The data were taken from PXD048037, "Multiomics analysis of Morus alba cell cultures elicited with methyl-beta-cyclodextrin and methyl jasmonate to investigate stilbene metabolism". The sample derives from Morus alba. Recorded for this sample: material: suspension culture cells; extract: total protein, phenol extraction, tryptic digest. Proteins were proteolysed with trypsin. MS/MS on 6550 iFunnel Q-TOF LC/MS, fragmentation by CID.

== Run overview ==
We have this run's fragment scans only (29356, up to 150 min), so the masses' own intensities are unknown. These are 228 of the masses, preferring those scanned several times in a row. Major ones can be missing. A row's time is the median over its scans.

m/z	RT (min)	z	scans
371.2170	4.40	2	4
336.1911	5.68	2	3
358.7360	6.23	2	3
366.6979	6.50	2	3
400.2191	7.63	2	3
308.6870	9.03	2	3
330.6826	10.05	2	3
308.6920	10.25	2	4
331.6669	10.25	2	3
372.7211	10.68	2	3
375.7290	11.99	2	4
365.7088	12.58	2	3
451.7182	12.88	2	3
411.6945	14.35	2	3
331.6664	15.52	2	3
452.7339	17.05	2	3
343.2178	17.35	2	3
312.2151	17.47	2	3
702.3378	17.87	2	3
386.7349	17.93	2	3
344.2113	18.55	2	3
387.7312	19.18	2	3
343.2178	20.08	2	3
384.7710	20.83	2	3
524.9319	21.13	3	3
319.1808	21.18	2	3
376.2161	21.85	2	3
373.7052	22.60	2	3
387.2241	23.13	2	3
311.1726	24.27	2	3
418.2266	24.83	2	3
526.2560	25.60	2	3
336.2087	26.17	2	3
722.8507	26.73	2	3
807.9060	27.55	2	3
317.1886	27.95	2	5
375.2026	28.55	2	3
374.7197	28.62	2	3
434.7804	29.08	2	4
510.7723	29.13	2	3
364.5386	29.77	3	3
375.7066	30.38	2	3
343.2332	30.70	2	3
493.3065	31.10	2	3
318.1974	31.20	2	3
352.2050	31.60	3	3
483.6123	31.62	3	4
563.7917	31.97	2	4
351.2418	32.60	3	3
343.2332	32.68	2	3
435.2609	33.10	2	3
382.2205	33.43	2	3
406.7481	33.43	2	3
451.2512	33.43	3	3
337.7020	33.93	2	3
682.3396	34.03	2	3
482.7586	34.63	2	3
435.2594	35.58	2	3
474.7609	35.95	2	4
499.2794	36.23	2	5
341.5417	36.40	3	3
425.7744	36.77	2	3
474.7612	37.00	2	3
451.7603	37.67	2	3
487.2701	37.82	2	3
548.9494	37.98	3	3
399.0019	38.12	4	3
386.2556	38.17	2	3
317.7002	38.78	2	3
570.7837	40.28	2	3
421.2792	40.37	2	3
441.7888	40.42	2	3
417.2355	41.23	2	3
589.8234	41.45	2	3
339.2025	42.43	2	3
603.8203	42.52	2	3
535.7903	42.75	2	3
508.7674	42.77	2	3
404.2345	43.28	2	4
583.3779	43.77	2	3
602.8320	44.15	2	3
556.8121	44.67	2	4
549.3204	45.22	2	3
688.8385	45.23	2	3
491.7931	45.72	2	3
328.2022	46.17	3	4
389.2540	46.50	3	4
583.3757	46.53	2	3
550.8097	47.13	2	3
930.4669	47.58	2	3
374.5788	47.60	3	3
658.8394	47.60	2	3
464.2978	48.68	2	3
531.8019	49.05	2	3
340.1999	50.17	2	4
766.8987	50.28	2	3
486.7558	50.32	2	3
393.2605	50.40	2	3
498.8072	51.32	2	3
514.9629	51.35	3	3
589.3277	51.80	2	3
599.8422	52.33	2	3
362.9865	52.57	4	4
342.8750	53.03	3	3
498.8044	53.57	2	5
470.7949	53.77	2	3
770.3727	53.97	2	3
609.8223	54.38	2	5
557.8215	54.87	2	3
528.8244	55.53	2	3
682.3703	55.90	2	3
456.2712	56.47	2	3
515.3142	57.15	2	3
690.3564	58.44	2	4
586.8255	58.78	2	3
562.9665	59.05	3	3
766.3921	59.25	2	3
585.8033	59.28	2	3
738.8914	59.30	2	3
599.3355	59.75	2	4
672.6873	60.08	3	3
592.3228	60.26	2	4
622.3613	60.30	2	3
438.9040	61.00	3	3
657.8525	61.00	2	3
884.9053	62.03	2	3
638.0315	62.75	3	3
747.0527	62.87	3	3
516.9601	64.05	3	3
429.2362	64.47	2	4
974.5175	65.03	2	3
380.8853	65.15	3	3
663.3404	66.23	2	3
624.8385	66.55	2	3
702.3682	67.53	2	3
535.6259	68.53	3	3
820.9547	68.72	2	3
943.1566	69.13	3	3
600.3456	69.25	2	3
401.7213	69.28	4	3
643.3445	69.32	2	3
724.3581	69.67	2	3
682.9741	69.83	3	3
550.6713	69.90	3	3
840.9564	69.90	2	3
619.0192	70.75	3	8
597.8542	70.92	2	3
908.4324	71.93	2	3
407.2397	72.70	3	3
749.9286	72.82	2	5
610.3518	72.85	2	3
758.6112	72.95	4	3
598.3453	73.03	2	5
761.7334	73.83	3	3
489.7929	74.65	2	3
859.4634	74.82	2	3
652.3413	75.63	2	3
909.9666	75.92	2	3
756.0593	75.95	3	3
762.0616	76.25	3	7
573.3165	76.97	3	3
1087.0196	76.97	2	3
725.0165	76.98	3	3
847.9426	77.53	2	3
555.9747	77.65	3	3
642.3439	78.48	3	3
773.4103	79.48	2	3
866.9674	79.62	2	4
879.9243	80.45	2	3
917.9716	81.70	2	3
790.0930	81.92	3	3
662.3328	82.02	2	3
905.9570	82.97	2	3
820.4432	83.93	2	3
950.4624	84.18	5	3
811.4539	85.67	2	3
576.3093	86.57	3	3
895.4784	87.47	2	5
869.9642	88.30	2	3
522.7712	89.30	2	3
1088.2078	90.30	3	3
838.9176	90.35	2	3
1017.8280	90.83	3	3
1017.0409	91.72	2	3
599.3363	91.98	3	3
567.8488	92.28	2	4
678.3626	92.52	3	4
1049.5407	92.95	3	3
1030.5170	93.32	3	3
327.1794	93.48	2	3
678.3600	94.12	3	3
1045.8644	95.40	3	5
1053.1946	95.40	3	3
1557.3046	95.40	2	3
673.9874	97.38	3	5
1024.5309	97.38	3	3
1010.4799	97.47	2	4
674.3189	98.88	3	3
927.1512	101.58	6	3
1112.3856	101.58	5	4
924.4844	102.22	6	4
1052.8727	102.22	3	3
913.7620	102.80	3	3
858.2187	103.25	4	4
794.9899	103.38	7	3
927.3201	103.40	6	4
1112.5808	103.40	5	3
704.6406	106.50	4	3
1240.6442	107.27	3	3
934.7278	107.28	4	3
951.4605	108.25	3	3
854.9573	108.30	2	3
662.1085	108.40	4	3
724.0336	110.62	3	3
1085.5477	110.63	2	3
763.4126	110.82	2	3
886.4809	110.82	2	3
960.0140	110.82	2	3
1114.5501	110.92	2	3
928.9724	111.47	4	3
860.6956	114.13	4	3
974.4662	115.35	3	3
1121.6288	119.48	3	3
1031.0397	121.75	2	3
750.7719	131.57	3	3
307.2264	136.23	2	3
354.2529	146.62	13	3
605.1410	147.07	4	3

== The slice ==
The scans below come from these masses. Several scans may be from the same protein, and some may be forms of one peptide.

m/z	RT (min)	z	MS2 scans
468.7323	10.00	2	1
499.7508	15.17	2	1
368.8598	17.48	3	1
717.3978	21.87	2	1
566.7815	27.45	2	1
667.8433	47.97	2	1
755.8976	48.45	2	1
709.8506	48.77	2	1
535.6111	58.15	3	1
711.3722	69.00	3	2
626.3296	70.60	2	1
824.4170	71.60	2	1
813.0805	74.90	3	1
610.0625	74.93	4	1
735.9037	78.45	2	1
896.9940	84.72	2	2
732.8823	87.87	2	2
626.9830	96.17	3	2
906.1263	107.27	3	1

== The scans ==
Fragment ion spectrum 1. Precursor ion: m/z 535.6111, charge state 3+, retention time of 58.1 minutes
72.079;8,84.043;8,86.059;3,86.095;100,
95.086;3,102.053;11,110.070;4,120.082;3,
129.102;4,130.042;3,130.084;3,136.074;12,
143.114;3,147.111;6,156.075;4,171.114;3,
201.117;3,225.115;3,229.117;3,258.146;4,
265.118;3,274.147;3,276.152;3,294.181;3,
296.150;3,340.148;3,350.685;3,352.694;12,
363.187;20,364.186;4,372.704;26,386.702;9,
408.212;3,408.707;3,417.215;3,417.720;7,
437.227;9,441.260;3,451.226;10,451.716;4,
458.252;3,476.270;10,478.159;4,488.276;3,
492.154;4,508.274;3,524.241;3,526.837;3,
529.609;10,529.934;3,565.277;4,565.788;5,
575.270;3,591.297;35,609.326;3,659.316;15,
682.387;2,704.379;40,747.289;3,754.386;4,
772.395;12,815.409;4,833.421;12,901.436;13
Ions assigned: 84.043 is imm. E-H2O, 86.095 is imm. L/I, 110.070 is imm. H, 129.102 is y1-H2O, 130.084 is y1-NH3, 136.074 is imm. Y, 147.111 is y1, 171.114 is LG internal, 229.117 is LD internal, 258.146 is y2-H2O, 265.118 is b2, 276.152 is y2, 296.150 is y5²⁺, 352.694 is y6²⁺, 363.187 is y3, 386.702 is b7²⁺, 408.212 is y7-H2O²⁺, 408.707 is y7-NH3²⁺, 417.215 is y7²⁺, 451.226 is b8²⁺, 476.270 is y4, 529.609 is p-H2O³⁺, 529.934 is p-NH3³⁺, 565.277 is b10²⁺, 591.297 is y5, 659.316 is b6, 704.379 is y6, 754.386 is b7-H2O, 772.395 is b7, 815.409 is y7-H2O, 833.421 is y7, 901.436 is b8
Interpretation: YTHSLGLELDLSEK
Est. probability: 99%
Protein: Glutaredoxin-dependent peroxiredoxin (L484_001936, W9SEV0, Morus notabilis)

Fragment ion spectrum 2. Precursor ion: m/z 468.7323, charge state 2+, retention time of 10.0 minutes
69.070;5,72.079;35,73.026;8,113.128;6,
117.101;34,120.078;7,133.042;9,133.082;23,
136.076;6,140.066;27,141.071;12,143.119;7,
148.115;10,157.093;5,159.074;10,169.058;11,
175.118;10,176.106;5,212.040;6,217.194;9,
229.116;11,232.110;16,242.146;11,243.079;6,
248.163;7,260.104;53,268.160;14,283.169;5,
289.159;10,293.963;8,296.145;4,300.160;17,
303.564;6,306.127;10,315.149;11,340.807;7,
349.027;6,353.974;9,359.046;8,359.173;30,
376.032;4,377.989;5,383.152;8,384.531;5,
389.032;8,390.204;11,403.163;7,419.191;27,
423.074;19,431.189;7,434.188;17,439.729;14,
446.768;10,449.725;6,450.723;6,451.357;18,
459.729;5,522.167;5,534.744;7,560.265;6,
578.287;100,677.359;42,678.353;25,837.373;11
Ions assigned: 72.079 is imm. V, 133.042 is imm. C(cam), 175.118 is y1, 232.110 is a2, 260.104 is b2, 289.159 is y2, 359.173 is b3, 390.204 is y3, 419.191 is y7²⁺, 459.729 is p-H2O²⁺, 560.265 is y5-H2O, 578.287 is y5, 677.359 is y6, 837.373 is y7
Interpretation: VC(cam)VSTTNR
Est. probability: 98%
Protein: 3-isopropylmalate dehydratase (L484_011268, W9RYX0, Morus notabilis)

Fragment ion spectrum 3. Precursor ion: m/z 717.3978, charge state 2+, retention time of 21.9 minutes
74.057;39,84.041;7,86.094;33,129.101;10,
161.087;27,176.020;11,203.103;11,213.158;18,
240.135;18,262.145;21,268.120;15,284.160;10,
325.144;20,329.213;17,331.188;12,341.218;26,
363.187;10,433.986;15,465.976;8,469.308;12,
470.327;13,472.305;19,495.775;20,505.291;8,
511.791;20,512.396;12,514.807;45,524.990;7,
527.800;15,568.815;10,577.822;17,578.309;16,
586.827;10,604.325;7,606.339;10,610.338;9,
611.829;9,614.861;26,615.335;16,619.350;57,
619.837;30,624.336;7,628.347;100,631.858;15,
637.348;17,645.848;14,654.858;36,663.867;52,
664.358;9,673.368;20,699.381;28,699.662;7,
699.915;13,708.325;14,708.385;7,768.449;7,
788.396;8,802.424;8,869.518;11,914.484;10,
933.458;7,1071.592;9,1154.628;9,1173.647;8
Ions assigned: 86.094 is imm. L/I, 213.158 is b2, 341.218 is b3, 363.187 is y4, 469.308 is b4, 527.800 is b10-NH3²⁺, 577.822 is b11-H2O²⁺, 578.309 is b11-NH3²⁺, 586.827 is b11²⁺, 628.347 is b12-H2O²⁺, 637.348 is b12²⁺, 663.867 is b13-H2O²⁺, 664.358 is b13-NH3²⁺, 708.385 is p-H2O²⁺, 768.449 is b7, 869.518 is b8, 1071.592 is b10, 1154.628 is b11-H2O
Interpretation: VIQKPTTTTTTTAA
Est. probability: 99%
Protein: Ribulose bisphosphate carboxylase small subunit, chloroplastic (RBCS, W9R3P1, Morus notabilis)

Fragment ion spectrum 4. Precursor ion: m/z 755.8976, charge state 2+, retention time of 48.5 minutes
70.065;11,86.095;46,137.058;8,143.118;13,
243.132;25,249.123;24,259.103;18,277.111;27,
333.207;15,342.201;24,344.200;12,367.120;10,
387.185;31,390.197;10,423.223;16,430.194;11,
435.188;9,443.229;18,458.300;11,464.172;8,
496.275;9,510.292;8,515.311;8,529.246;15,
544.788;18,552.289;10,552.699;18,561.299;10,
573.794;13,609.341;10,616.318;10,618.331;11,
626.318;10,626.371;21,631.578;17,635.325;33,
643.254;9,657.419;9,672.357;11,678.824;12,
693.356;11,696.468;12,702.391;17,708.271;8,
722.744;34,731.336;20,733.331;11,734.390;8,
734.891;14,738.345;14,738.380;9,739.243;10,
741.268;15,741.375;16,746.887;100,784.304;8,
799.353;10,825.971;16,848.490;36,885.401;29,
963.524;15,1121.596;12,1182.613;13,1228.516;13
Ions assigned: 86.095 is imm. L/I, 243.132 is b2, 342.201 is b3, 496.275 is b4-NH3, 544.788 is b10²⁺, 626.318 is y11-NH3²⁺, 746.887 is p-H2O²⁺, 885.401 is y8
Interpretation: LEVK(carb)ISSSSNTFR
Est. probability: 30%
Protein: Putative S-adenosylmethionine-dependent methyltransferase (L484_019320, W9QWN6, Morus notabilis), if the peptide is right

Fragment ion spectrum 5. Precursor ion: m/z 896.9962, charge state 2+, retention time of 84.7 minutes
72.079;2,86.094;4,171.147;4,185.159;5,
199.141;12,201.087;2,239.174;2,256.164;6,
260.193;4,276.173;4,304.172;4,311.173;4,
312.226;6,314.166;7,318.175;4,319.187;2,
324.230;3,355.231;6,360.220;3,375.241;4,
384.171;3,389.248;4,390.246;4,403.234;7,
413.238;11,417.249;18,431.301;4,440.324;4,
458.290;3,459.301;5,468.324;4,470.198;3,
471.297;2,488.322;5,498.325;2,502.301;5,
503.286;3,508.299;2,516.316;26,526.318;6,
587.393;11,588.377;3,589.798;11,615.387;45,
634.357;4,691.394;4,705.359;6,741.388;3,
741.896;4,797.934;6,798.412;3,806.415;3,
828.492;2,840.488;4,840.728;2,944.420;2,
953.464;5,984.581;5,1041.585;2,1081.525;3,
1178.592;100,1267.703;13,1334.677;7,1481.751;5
Ions assigned: 72.079 is imm. V, 86.094 is imm. L/I, 171.147 is a2, 199.141 is b2, 260.193 is y2, 311.173 is GVPG internal, 312.226 is b3, 417.249 is VLFG internal, 431.301 is a4, 459.301 is b4, 488.322 is a5, 516.316 is b5, 587.393 is a6, 589.798 is y11²⁺, 615.387 is b6, 705.359 is y6, 741.388 is y14²⁺, 741.896 is y14²⁺ isotope, 797.934 is y15²⁺, 806.415 is y7, 840.488 is b9, 953.464 is y8, 1081.525 is y10, 1178.592 is y11, 1334.677 is y13, 1481.751 is y14
Interpretation: VVLFGVPGAFTPTC(cam)SLK
Est. probability: 90%
Protein: Glutaredoxin-dependent peroxiredoxin (L484_001936, W9SEV0, Morus notabilis)
Probable second peptide in the scan: LVAELPEGGVLLLENAR [z=2] - 413.238 is b4, 828.492 is y7, 984.581 is y9, 1267.703 is y12

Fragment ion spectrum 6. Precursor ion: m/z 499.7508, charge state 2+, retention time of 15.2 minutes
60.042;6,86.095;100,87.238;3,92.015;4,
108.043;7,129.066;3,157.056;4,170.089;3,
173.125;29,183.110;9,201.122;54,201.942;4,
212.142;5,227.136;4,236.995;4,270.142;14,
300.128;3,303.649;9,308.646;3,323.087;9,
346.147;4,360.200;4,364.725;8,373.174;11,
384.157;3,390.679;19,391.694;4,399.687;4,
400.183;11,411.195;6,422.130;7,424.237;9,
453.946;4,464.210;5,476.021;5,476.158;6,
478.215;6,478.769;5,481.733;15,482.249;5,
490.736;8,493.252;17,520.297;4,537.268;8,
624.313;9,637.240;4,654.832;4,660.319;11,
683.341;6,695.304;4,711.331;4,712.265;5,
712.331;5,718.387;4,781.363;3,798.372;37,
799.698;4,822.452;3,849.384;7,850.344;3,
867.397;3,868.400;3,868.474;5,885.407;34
Ions assigned: 86.095 is imm. L/I, 173.125 is a2, 183.110 is b2-H2O, 201.122 is b2, 270.142 is b3-H2O, 303.649 is y5-H2O²⁺, 390.679 is y7-H2O²⁺, 399.687 is y7²⁺, 490.736 is p-H2O²⁺, 537.268 is y4, 624.313 is y5, 711.331 is y6, 781.363 is y7-NH3, 798.372 is y7, 867.397 is y8-H2O, 868.400 is y8-H2O isotope, 885.407 is y8
Interpretation: ISSSSNTFR
Est. probability: 98%
Protein: Putative S-adenosylmethionine-dependent methyltransferase (L484_019320, W9QWN6, Morus notabilis)

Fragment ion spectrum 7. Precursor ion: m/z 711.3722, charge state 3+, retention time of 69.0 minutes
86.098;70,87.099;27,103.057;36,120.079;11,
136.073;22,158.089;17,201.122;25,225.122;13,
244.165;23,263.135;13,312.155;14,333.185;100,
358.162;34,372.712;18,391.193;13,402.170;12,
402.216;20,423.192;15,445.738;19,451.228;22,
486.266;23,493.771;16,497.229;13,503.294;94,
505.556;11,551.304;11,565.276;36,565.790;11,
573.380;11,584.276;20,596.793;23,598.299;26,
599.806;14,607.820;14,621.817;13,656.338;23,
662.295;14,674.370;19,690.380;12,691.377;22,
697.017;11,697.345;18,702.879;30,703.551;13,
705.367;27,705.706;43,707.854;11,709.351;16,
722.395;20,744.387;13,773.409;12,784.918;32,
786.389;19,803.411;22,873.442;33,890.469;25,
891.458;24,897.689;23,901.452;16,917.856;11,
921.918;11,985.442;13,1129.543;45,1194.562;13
Ions assigned: 86.098 is imm. L/I, 136.073 is imm. Y, 158.089 is y1-NH3, 201.122 is SL internal, 333.185 is y3, 402.170 is b3, 402.216 is y7²⁺, 445.738 is y8²⁺, 451.228 is b8²⁺, 486.266 is y5-NH3, 493.771 is y9-NH3²⁺, 503.294 is y5, 565.276 is b10²⁺, 584.276 is b5-H2O, 607.820 is y11-NH3²⁺, 621.817 is b11²⁺, 656.338 is b12-H2O²⁺, 705.367 is p-H2O³⁺, 705.706 is p-NH3³⁺, 873.442 is y8-NH3, 890.469 is y8, 891.458 is b16-H2O²⁺, 901.452 is b8, 1129.543 is b10
Interpretation: YTHSLGLELDLSEK(carb)GLGTR
Est. probability: 40%
Protein: Glutaredoxin-dependent peroxiredoxin (L484_001936, W9SEV0, Morus notabilis), if the peptide is right

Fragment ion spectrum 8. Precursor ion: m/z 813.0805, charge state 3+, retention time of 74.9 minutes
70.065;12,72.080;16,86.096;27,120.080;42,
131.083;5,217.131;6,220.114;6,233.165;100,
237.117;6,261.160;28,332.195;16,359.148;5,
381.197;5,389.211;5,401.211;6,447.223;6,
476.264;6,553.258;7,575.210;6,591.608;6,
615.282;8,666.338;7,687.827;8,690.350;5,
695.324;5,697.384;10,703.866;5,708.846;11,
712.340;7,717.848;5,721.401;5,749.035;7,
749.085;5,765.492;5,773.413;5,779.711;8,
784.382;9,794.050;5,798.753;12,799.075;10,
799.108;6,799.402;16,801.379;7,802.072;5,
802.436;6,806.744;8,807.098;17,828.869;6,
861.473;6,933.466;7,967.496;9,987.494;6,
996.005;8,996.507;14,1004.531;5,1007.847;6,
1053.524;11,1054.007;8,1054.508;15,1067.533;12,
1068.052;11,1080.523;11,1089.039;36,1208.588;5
Ions assigned: 86.096 is imm. L/I, 120.080 is imm. F, 233.165 is a2, 261.160 is b2, 332.195 is b3, 447.223 is b4, 687.827 is b13-NH3²⁺, 967.496 is y17²⁺, 987.494 is y18-NH3²⁺, 996.005 is y18²⁺, 996.507 is y18²⁺ isotope, 1053.524 is y19²⁺, 1054.508 is b10, 1080.523 is y20-NH3²⁺, 1089.039 is y20²⁺
Interpretation: FLADGSAKYTHSLGLELDLSEK(carb)
Est. probability: 35%
Protein: Glutaredoxin-dependent peroxiredoxin (L484_001936, W9SEV0, Morus notabilis), if the peptide is right

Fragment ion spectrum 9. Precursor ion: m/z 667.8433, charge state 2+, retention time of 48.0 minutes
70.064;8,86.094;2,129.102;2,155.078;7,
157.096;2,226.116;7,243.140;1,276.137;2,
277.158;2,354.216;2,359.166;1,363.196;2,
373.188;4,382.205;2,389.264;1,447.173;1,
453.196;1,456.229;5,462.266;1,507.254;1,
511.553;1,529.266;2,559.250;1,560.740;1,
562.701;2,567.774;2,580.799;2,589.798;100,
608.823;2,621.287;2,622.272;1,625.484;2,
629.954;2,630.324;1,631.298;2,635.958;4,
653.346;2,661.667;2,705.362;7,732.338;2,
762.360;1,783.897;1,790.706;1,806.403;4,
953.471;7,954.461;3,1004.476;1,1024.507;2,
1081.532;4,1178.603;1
Compared with scan 5, the neutral mass is about 458.31 Da lighter. Recurring here: that scan's y6, y7, y8, y10, y11 and y11²⁺.
Ions assigned: 70.064 is imm. P, 86.094 is imm. L/I, 129.102 is a2, 157.096 is b2, 226.116 is PGA internal, 373.188 is PGAF internal, 382.205 is b5, 507.254 is y4, 529.266 is b6, 559.250 is PTC(cam)SL internal, 580.799 is y11-H2O²⁺, 589.798 is y11²⁺, 630.324 is b7, 705.362 is y6, 806.403 is y7, 953.471 is y8, 1024.507 is y9, 1081.532 is y10, 1178.603 is y11
Interpretation: GVPGAFTPTC(cam)SLK
Est. probability: 99%
Protein: Glutaredoxin-dependent peroxiredoxin (L484_001936, W9SEV0, Morus notabilis)

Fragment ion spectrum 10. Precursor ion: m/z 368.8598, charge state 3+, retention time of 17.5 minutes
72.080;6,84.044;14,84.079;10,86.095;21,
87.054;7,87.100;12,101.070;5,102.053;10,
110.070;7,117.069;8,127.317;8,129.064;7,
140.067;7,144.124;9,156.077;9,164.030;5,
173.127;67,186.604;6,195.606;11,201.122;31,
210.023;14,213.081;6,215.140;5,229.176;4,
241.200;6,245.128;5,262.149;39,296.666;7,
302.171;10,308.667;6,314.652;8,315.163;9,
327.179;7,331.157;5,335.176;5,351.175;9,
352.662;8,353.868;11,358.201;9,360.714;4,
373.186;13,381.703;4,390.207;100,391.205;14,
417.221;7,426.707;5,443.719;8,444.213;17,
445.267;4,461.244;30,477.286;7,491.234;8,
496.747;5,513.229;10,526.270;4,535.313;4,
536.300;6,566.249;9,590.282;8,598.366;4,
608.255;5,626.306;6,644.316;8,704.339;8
Ions assigned: 72.080 is imm. V, 84.044 is imm. E-H2O, 86.095 is imm. L/I, 87.054 is imm. N, 101.070 is imm. Q, 102.053 is imm. E, 173.127 is a2, 186.604 is y3-H2O²⁺, 195.606 is y3²⁺, 201.122 is b2, 215.140 is IT internal, 245.128 is y2-NH3, 262.149 is y2, 302.171 is b3, 315.163 is TVN internal, 352.662 is y6²⁺, 373.186 is y3-NH3, 390.207 is y3, 443.719 is y8-H2O²⁺, 444.213 is y4-NH3, 461.244 is y4, 590.282 is y5, 626.306 is b6-H2O, 644.316 is b6, 704.339 is y6
Interpretation: SITVNEAQSR
Est. probability: 99%
Protein: Glycine-rich RNA-binding protein 7 (L484_018550, W9QGZ6, Morus notabilis)

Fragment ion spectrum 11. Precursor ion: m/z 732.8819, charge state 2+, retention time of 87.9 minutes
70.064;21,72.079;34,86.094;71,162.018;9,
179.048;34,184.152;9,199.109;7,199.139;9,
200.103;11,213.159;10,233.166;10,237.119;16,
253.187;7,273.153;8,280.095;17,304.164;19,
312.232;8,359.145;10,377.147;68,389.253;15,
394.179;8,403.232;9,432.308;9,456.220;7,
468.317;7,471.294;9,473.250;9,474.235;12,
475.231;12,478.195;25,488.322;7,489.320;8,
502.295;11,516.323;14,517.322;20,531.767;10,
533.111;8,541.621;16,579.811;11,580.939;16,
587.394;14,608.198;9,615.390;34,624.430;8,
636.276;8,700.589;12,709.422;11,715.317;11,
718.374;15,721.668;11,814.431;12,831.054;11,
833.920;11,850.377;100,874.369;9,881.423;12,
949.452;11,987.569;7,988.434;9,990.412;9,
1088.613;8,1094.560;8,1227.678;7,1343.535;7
Against scan 5, the neutral mass is about 328.23 Da lighter. Recurring here: that scan's b3, b5 and b6. Moved by the same mass: scan 5's y7 to 478.195 (y4 here), y11 to 850.377 (y8 here).
Ions assigned: 70.064 is imm. P, 72.079 is imm. V, 86.094 is imm. L/I, 179.048 is y1, 199.109 is TP internal, 213.159 is VL internal, 280.095 is y2, 304.164 is FGV internal, 312.232 is b3, 359.145 is y3-H2O, 377.147 is y3, 474.235 is PGAFT internal, 478.195 is y4, 488.322 is a5, 516.323 is b5, 587.394 is a6, 615.390 is b6, 850.377 is y8, 949.452 is y9, 987.569 is b10, 1088.613 is b11
Interpretation: VVLFGVPGAFTPTC(cam)
Est. probability: 99%
Protein: Glutaredoxin-dependent peroxiredoxin (L484_001936, W9SEV0, Morus notabilis)

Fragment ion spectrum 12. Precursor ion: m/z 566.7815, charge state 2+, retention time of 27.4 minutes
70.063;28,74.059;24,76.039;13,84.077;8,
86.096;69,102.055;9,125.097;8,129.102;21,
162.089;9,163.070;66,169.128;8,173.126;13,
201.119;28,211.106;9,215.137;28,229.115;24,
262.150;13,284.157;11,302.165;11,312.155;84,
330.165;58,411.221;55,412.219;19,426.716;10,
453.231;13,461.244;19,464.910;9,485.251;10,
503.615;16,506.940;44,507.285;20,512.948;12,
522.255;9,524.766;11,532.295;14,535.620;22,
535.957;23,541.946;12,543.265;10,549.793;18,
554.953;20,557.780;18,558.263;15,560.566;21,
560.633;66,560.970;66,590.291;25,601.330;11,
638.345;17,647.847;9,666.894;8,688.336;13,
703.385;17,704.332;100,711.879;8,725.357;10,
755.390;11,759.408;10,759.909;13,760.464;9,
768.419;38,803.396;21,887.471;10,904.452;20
Against scan 10, the neutral mass is about 27.99 Da heavier. Recurring here: scan 10's y2, y4, y5 and y6. Moved by the same mass: that scan's b2 to 229.115, b3 to 330.165.
Ions assigned: 74.059 is imm. T, 86.096 is imm. L/I, 102.055 is imm. E, 211.106 is b2-H2O, 229.115 is b2, 262.150 is y2, 302.165 is a3, 312.155 is b3-H2O, 330.165 is b3, 411.221 is b4-H2O, 461.244 is y4, 557.780 is p-H2O²⁺, 558.263 is p-NH3²⁺, 590.291 is y5, 704.332 is y6, 725.357 is b7-H2O, 803.396 is y7, 904.452 is y8
Interpretation: (fo)-SITVNEAQSR
Est. probability: 80%
Close rivals: S(fo)ITVNEAQSR (confidence 5%)
Localization is not certain.
Protein: Glycine-rich RNA-binding protein 7 (L484_018550, W9QGZ6, Morus notabilis)

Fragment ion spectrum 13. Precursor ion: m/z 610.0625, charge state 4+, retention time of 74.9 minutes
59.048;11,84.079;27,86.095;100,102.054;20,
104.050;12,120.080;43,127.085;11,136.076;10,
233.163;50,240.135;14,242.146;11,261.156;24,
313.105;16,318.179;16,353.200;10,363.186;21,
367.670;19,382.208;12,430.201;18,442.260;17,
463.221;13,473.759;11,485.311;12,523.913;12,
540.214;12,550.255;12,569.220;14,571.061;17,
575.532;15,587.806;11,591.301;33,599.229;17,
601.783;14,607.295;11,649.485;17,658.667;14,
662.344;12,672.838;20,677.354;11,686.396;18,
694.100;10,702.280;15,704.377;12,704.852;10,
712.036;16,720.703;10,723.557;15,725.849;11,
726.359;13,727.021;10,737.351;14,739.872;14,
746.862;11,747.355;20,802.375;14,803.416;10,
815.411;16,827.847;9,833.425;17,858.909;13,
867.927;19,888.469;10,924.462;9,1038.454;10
Ions assigned: 86.095 is imm. L/I, 102.054 is imm. E, 120.080 is imm. F, 136.076 is imm. Y, 233.163 is a2, 261.156 is b2, 363.186 is y3, 473.759 is y8²⁺, 591.301 is y5, 662.344 is y12-NH3²⁺, 704.377 is y6, 726.359 is y20³⁺, 737.351 is b14-H2O²⁺, 815.411 is b8-H2O, 833.425 is b8, 858.909 is b16-NH3²⁺, 888.469 is y15²⁺
Interpretation: FLADGSAK(carb)YTHSLGLELDLSEK
Est. probability: 35%
Protein: Glutaredoxin-dependent peroxiredoxin (L484_001936, W9SEV0, Morus notabilis), if the peptide is right

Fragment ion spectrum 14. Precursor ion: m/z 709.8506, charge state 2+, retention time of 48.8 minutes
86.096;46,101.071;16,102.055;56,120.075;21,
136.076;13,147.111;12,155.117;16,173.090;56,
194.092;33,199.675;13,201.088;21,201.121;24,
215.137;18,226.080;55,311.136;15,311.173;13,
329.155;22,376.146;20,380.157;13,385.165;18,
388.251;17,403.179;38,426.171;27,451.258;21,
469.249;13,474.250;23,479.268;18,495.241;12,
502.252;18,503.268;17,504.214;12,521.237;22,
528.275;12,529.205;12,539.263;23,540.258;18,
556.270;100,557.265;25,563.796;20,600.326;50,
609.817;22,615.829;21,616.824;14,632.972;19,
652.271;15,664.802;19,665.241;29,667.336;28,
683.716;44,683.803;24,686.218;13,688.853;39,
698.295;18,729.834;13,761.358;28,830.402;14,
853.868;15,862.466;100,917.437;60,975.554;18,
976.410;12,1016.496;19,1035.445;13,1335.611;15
Ions assigned: 86.096 is imm. L/I, 136.076 is imm. Y, 201.121 is b2, 385.165 is b4-H2O, 403.179 is b4, 451.258 is y3, 474.250 is a5, 502.252 is b5, 667.336 is y5, 830.402 is y6, 917.437 is y7, 1016.496 is y8
Interpretation: LSDSVSYTDIYR
Est. probability: 90%
Protein: 7,8-dihydroneopterin aldolase (L484_005524, W9QPY2, Morus notabilis)

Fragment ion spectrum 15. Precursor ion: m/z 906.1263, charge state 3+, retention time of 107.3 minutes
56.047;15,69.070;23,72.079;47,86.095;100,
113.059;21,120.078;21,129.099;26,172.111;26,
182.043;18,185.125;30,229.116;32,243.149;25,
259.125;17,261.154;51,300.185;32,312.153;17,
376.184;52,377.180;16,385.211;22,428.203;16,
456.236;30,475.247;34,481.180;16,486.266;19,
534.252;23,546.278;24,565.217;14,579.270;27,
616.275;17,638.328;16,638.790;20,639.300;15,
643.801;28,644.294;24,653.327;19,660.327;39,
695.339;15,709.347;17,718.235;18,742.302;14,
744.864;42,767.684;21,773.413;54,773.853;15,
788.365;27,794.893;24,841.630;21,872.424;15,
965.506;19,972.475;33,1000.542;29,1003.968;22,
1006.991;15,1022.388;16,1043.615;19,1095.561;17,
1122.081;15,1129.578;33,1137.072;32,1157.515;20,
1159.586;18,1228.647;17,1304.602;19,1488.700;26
Ions assigned: 72.079 is imm. V, 86.095 is imm. L/I, 120.078 is imm. F, 185.125 is LA internal, 229.116 is DL internal, 261.154 is y2, 376.184 is y3, 456.236 is b5, 475.247 is y4, 546.278 is y5, 616.275 is b6, 660.327 is y6, 773.413 is y7, 788.365 is b8, 1000.542 is y9, 1122.081 is y21-H2O²⁺, 1129.578 is y10, 1157.515 is b12, 1159.586 is y22²⁺, 1228.647 is y11, 1304.602 is b13, 1488.700 is b15
Interpretation: VADLGC(cam)ATGPNTFLAVENIINAVDNK
Est. probability: 99%
Protein: Putative S-adenosylmethionine-dependent methyltransferase (L484_019320, W9QWN6, Morus notabilis)

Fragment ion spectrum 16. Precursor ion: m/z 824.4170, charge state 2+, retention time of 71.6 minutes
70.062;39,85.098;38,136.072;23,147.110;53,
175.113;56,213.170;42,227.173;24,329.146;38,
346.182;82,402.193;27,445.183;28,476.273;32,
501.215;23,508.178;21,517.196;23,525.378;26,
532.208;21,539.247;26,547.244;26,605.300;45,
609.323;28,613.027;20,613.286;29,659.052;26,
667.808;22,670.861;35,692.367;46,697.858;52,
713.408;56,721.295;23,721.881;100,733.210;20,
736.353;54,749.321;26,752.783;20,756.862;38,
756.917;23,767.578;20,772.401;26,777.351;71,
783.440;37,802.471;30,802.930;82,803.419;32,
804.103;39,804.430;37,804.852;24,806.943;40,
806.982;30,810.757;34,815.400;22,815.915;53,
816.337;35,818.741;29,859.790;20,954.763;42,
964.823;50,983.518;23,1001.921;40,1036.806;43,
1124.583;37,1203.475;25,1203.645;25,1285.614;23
Ions assigned: -
Interpretation: no reliable match

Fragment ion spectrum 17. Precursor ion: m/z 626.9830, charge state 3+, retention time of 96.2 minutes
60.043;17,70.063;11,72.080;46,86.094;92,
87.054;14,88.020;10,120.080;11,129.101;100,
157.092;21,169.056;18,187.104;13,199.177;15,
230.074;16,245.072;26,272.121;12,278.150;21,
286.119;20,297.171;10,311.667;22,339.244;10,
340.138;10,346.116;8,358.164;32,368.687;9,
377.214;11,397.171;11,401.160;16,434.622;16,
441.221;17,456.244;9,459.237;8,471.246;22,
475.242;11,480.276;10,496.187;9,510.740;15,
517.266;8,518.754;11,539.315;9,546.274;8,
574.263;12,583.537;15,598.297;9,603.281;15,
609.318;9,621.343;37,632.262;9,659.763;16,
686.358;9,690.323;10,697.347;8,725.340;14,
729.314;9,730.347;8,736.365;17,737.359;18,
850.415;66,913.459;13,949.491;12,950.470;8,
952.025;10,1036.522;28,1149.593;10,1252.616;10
Ions assigned: 60.043 is imm. S, 70.063 is imm. P, 72.080 is imm. V, 86.094 is imm. L/I, 87.054 is imm. N, 120.080 is imm. F, 129.101 is a2, 230.074 is ND internal, 272.121 is b3, 278.150 is y2, 368.687 is y6²⁺, 401.160 is b4, 471.246 is DELL internal, 475.242 is y8²⁺, 518.754 is y9²⁺, 609.318 is b6-H2O, 621.343 is y5, 730.347 is b7, 736.365 is y6, 850.415 is y7, 949.491 is y8, 1036.522 is y9, 1149.593 is y10, 1252.616 is y11
Interpretation: GVDELLCISVNDPFVMK
Est. probability: 99%
Protein: Glutaredoxin-dependent peroxiredoxin (L484_001936, W9SEV0, Morus notabilis)

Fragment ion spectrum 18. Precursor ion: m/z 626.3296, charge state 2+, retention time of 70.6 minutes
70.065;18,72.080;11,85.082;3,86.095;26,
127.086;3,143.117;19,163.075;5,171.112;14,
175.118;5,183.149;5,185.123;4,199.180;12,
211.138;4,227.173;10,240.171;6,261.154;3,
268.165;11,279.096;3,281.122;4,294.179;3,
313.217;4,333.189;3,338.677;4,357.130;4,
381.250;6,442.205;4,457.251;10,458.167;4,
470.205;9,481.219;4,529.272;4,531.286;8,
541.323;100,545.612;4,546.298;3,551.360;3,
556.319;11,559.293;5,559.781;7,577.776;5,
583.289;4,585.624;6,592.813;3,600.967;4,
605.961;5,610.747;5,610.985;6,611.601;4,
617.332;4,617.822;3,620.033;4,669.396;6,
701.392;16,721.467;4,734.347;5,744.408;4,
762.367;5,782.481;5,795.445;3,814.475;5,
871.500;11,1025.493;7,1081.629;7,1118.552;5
Ions assigned: -
Interpretation: no peptide assigned
Some peaks fit a peptide that may have been co-isolated: AVPLGLGLGGLER [z=2] - 171.112 is b2, 175.118 is y1, 268.165 is b3, 381.250 is b4, 531.286 is y5, 701.392 is y7, 814.475 is y8, 871.500 is y9

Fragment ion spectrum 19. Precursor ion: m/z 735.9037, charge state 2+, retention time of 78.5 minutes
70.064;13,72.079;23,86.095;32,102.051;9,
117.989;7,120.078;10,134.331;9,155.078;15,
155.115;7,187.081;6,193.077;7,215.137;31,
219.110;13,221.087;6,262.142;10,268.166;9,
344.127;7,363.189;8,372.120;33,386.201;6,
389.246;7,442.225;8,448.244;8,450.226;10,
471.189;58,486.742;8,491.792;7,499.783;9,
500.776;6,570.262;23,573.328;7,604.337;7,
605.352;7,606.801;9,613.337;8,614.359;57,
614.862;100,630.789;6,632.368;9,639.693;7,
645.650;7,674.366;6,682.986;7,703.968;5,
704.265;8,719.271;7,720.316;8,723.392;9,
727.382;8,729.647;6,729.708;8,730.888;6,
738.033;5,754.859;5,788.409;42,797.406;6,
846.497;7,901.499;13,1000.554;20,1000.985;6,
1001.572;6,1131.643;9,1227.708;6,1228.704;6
Ions assigned: -
Interpretation: none found

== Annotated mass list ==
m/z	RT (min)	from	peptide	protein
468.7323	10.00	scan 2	VC(cam)VSTTNR	3-isopropylmalate dehydratase (W9RYX0)
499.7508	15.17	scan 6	ISSSSNTFR	Putative S-adenosylmethionine-dependent methyltransferase (W9QWN6)
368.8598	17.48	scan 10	SITVNEAQSR	Glycine-rich RNA-binding protein 7 (W9QGZ6)
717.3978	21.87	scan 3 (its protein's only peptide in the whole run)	VIQKPTTTTTTTAA	RBCS (rests on one peptide)
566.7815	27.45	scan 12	(fo)-SITVNEAQSR (site uncertain)	Glycine-rich RNA-binding protein 7 (W9QGZ6)
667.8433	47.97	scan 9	GVPGAFTPTC(cam)SLK	Glutaredoxin-dependent peroxiredoxin (W9SEV0)
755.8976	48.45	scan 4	LEVK(carb)ISSSSNTFR (only a guess)	Putative S-adenosylmethionine-dependent methyltransferase (W9QWN6), if the peptide is right
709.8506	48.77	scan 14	LSDSVSYTDIYR	7,8-dihydroneopterin aldolase (W9QPY2)
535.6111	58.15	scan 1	YTHSLGLELDLSEK	Glutaredoxin-dependent peroxiredoxin (W9SEV0)
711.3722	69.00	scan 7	YTHSLGLELDLSEK(carb)GLGTR (only a guess)	Glutaredoxin-dependent peroxiredoxin (W9SEV0), if the peptide is right
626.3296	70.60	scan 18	unknown	-
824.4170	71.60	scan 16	unknown	-
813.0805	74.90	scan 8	FLADGSAKYTHSLGLELDLSEK(carb) (only a guess)	Glutaredoxin-dependent peroxiredoxin (W9SEV0), if the peptide is right
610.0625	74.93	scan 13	FLADGSAK(carb)YTHSLGLELDLSEK (only a guess)	Glutaredoxin-dependent peroxiredoxin (W9SEV0), if the peptide is right
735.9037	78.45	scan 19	unknown	-
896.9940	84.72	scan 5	VVLFGVPGAFTPTC(cam)SLK	Glutaredoxin-dependent peroxiredoxin (W9SEV0)
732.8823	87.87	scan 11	VVLFGVPGAFTPTC(cam)	Glutaredoxin-dependent peroxiredoxin (W9SEV0)
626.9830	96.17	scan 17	GVDELLCISVNDPFVMK	Glutaredoxin-dependent peroxiredoxin (W9SEV0)
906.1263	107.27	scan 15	VADLGC(cam)ATGPNTFLAVENIINAVDNK	Putative S-adenosylmethionine-dependent methyltransferase (W9QWN6)

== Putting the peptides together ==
- Scans 1, 5, 9, 11 and 17: 5 peptides of Glutaredoxin-dependent peroxiredoxin (L484_001936, W9SEV0, Morus notabilis). These scans cover residues 38-54, 70-86 and 108-121 of its 162 residues. Scans 7, 8 and 13 may belong here too.
- Scans 6 and 15: 2 peptides of Putative S-adenosylmethionine-dependent methyltransferase (L484_019320, W9QWN6, Morus notabilis). These scans cover residues 40-74 of its 349 residues. Scan 4 may belong here too.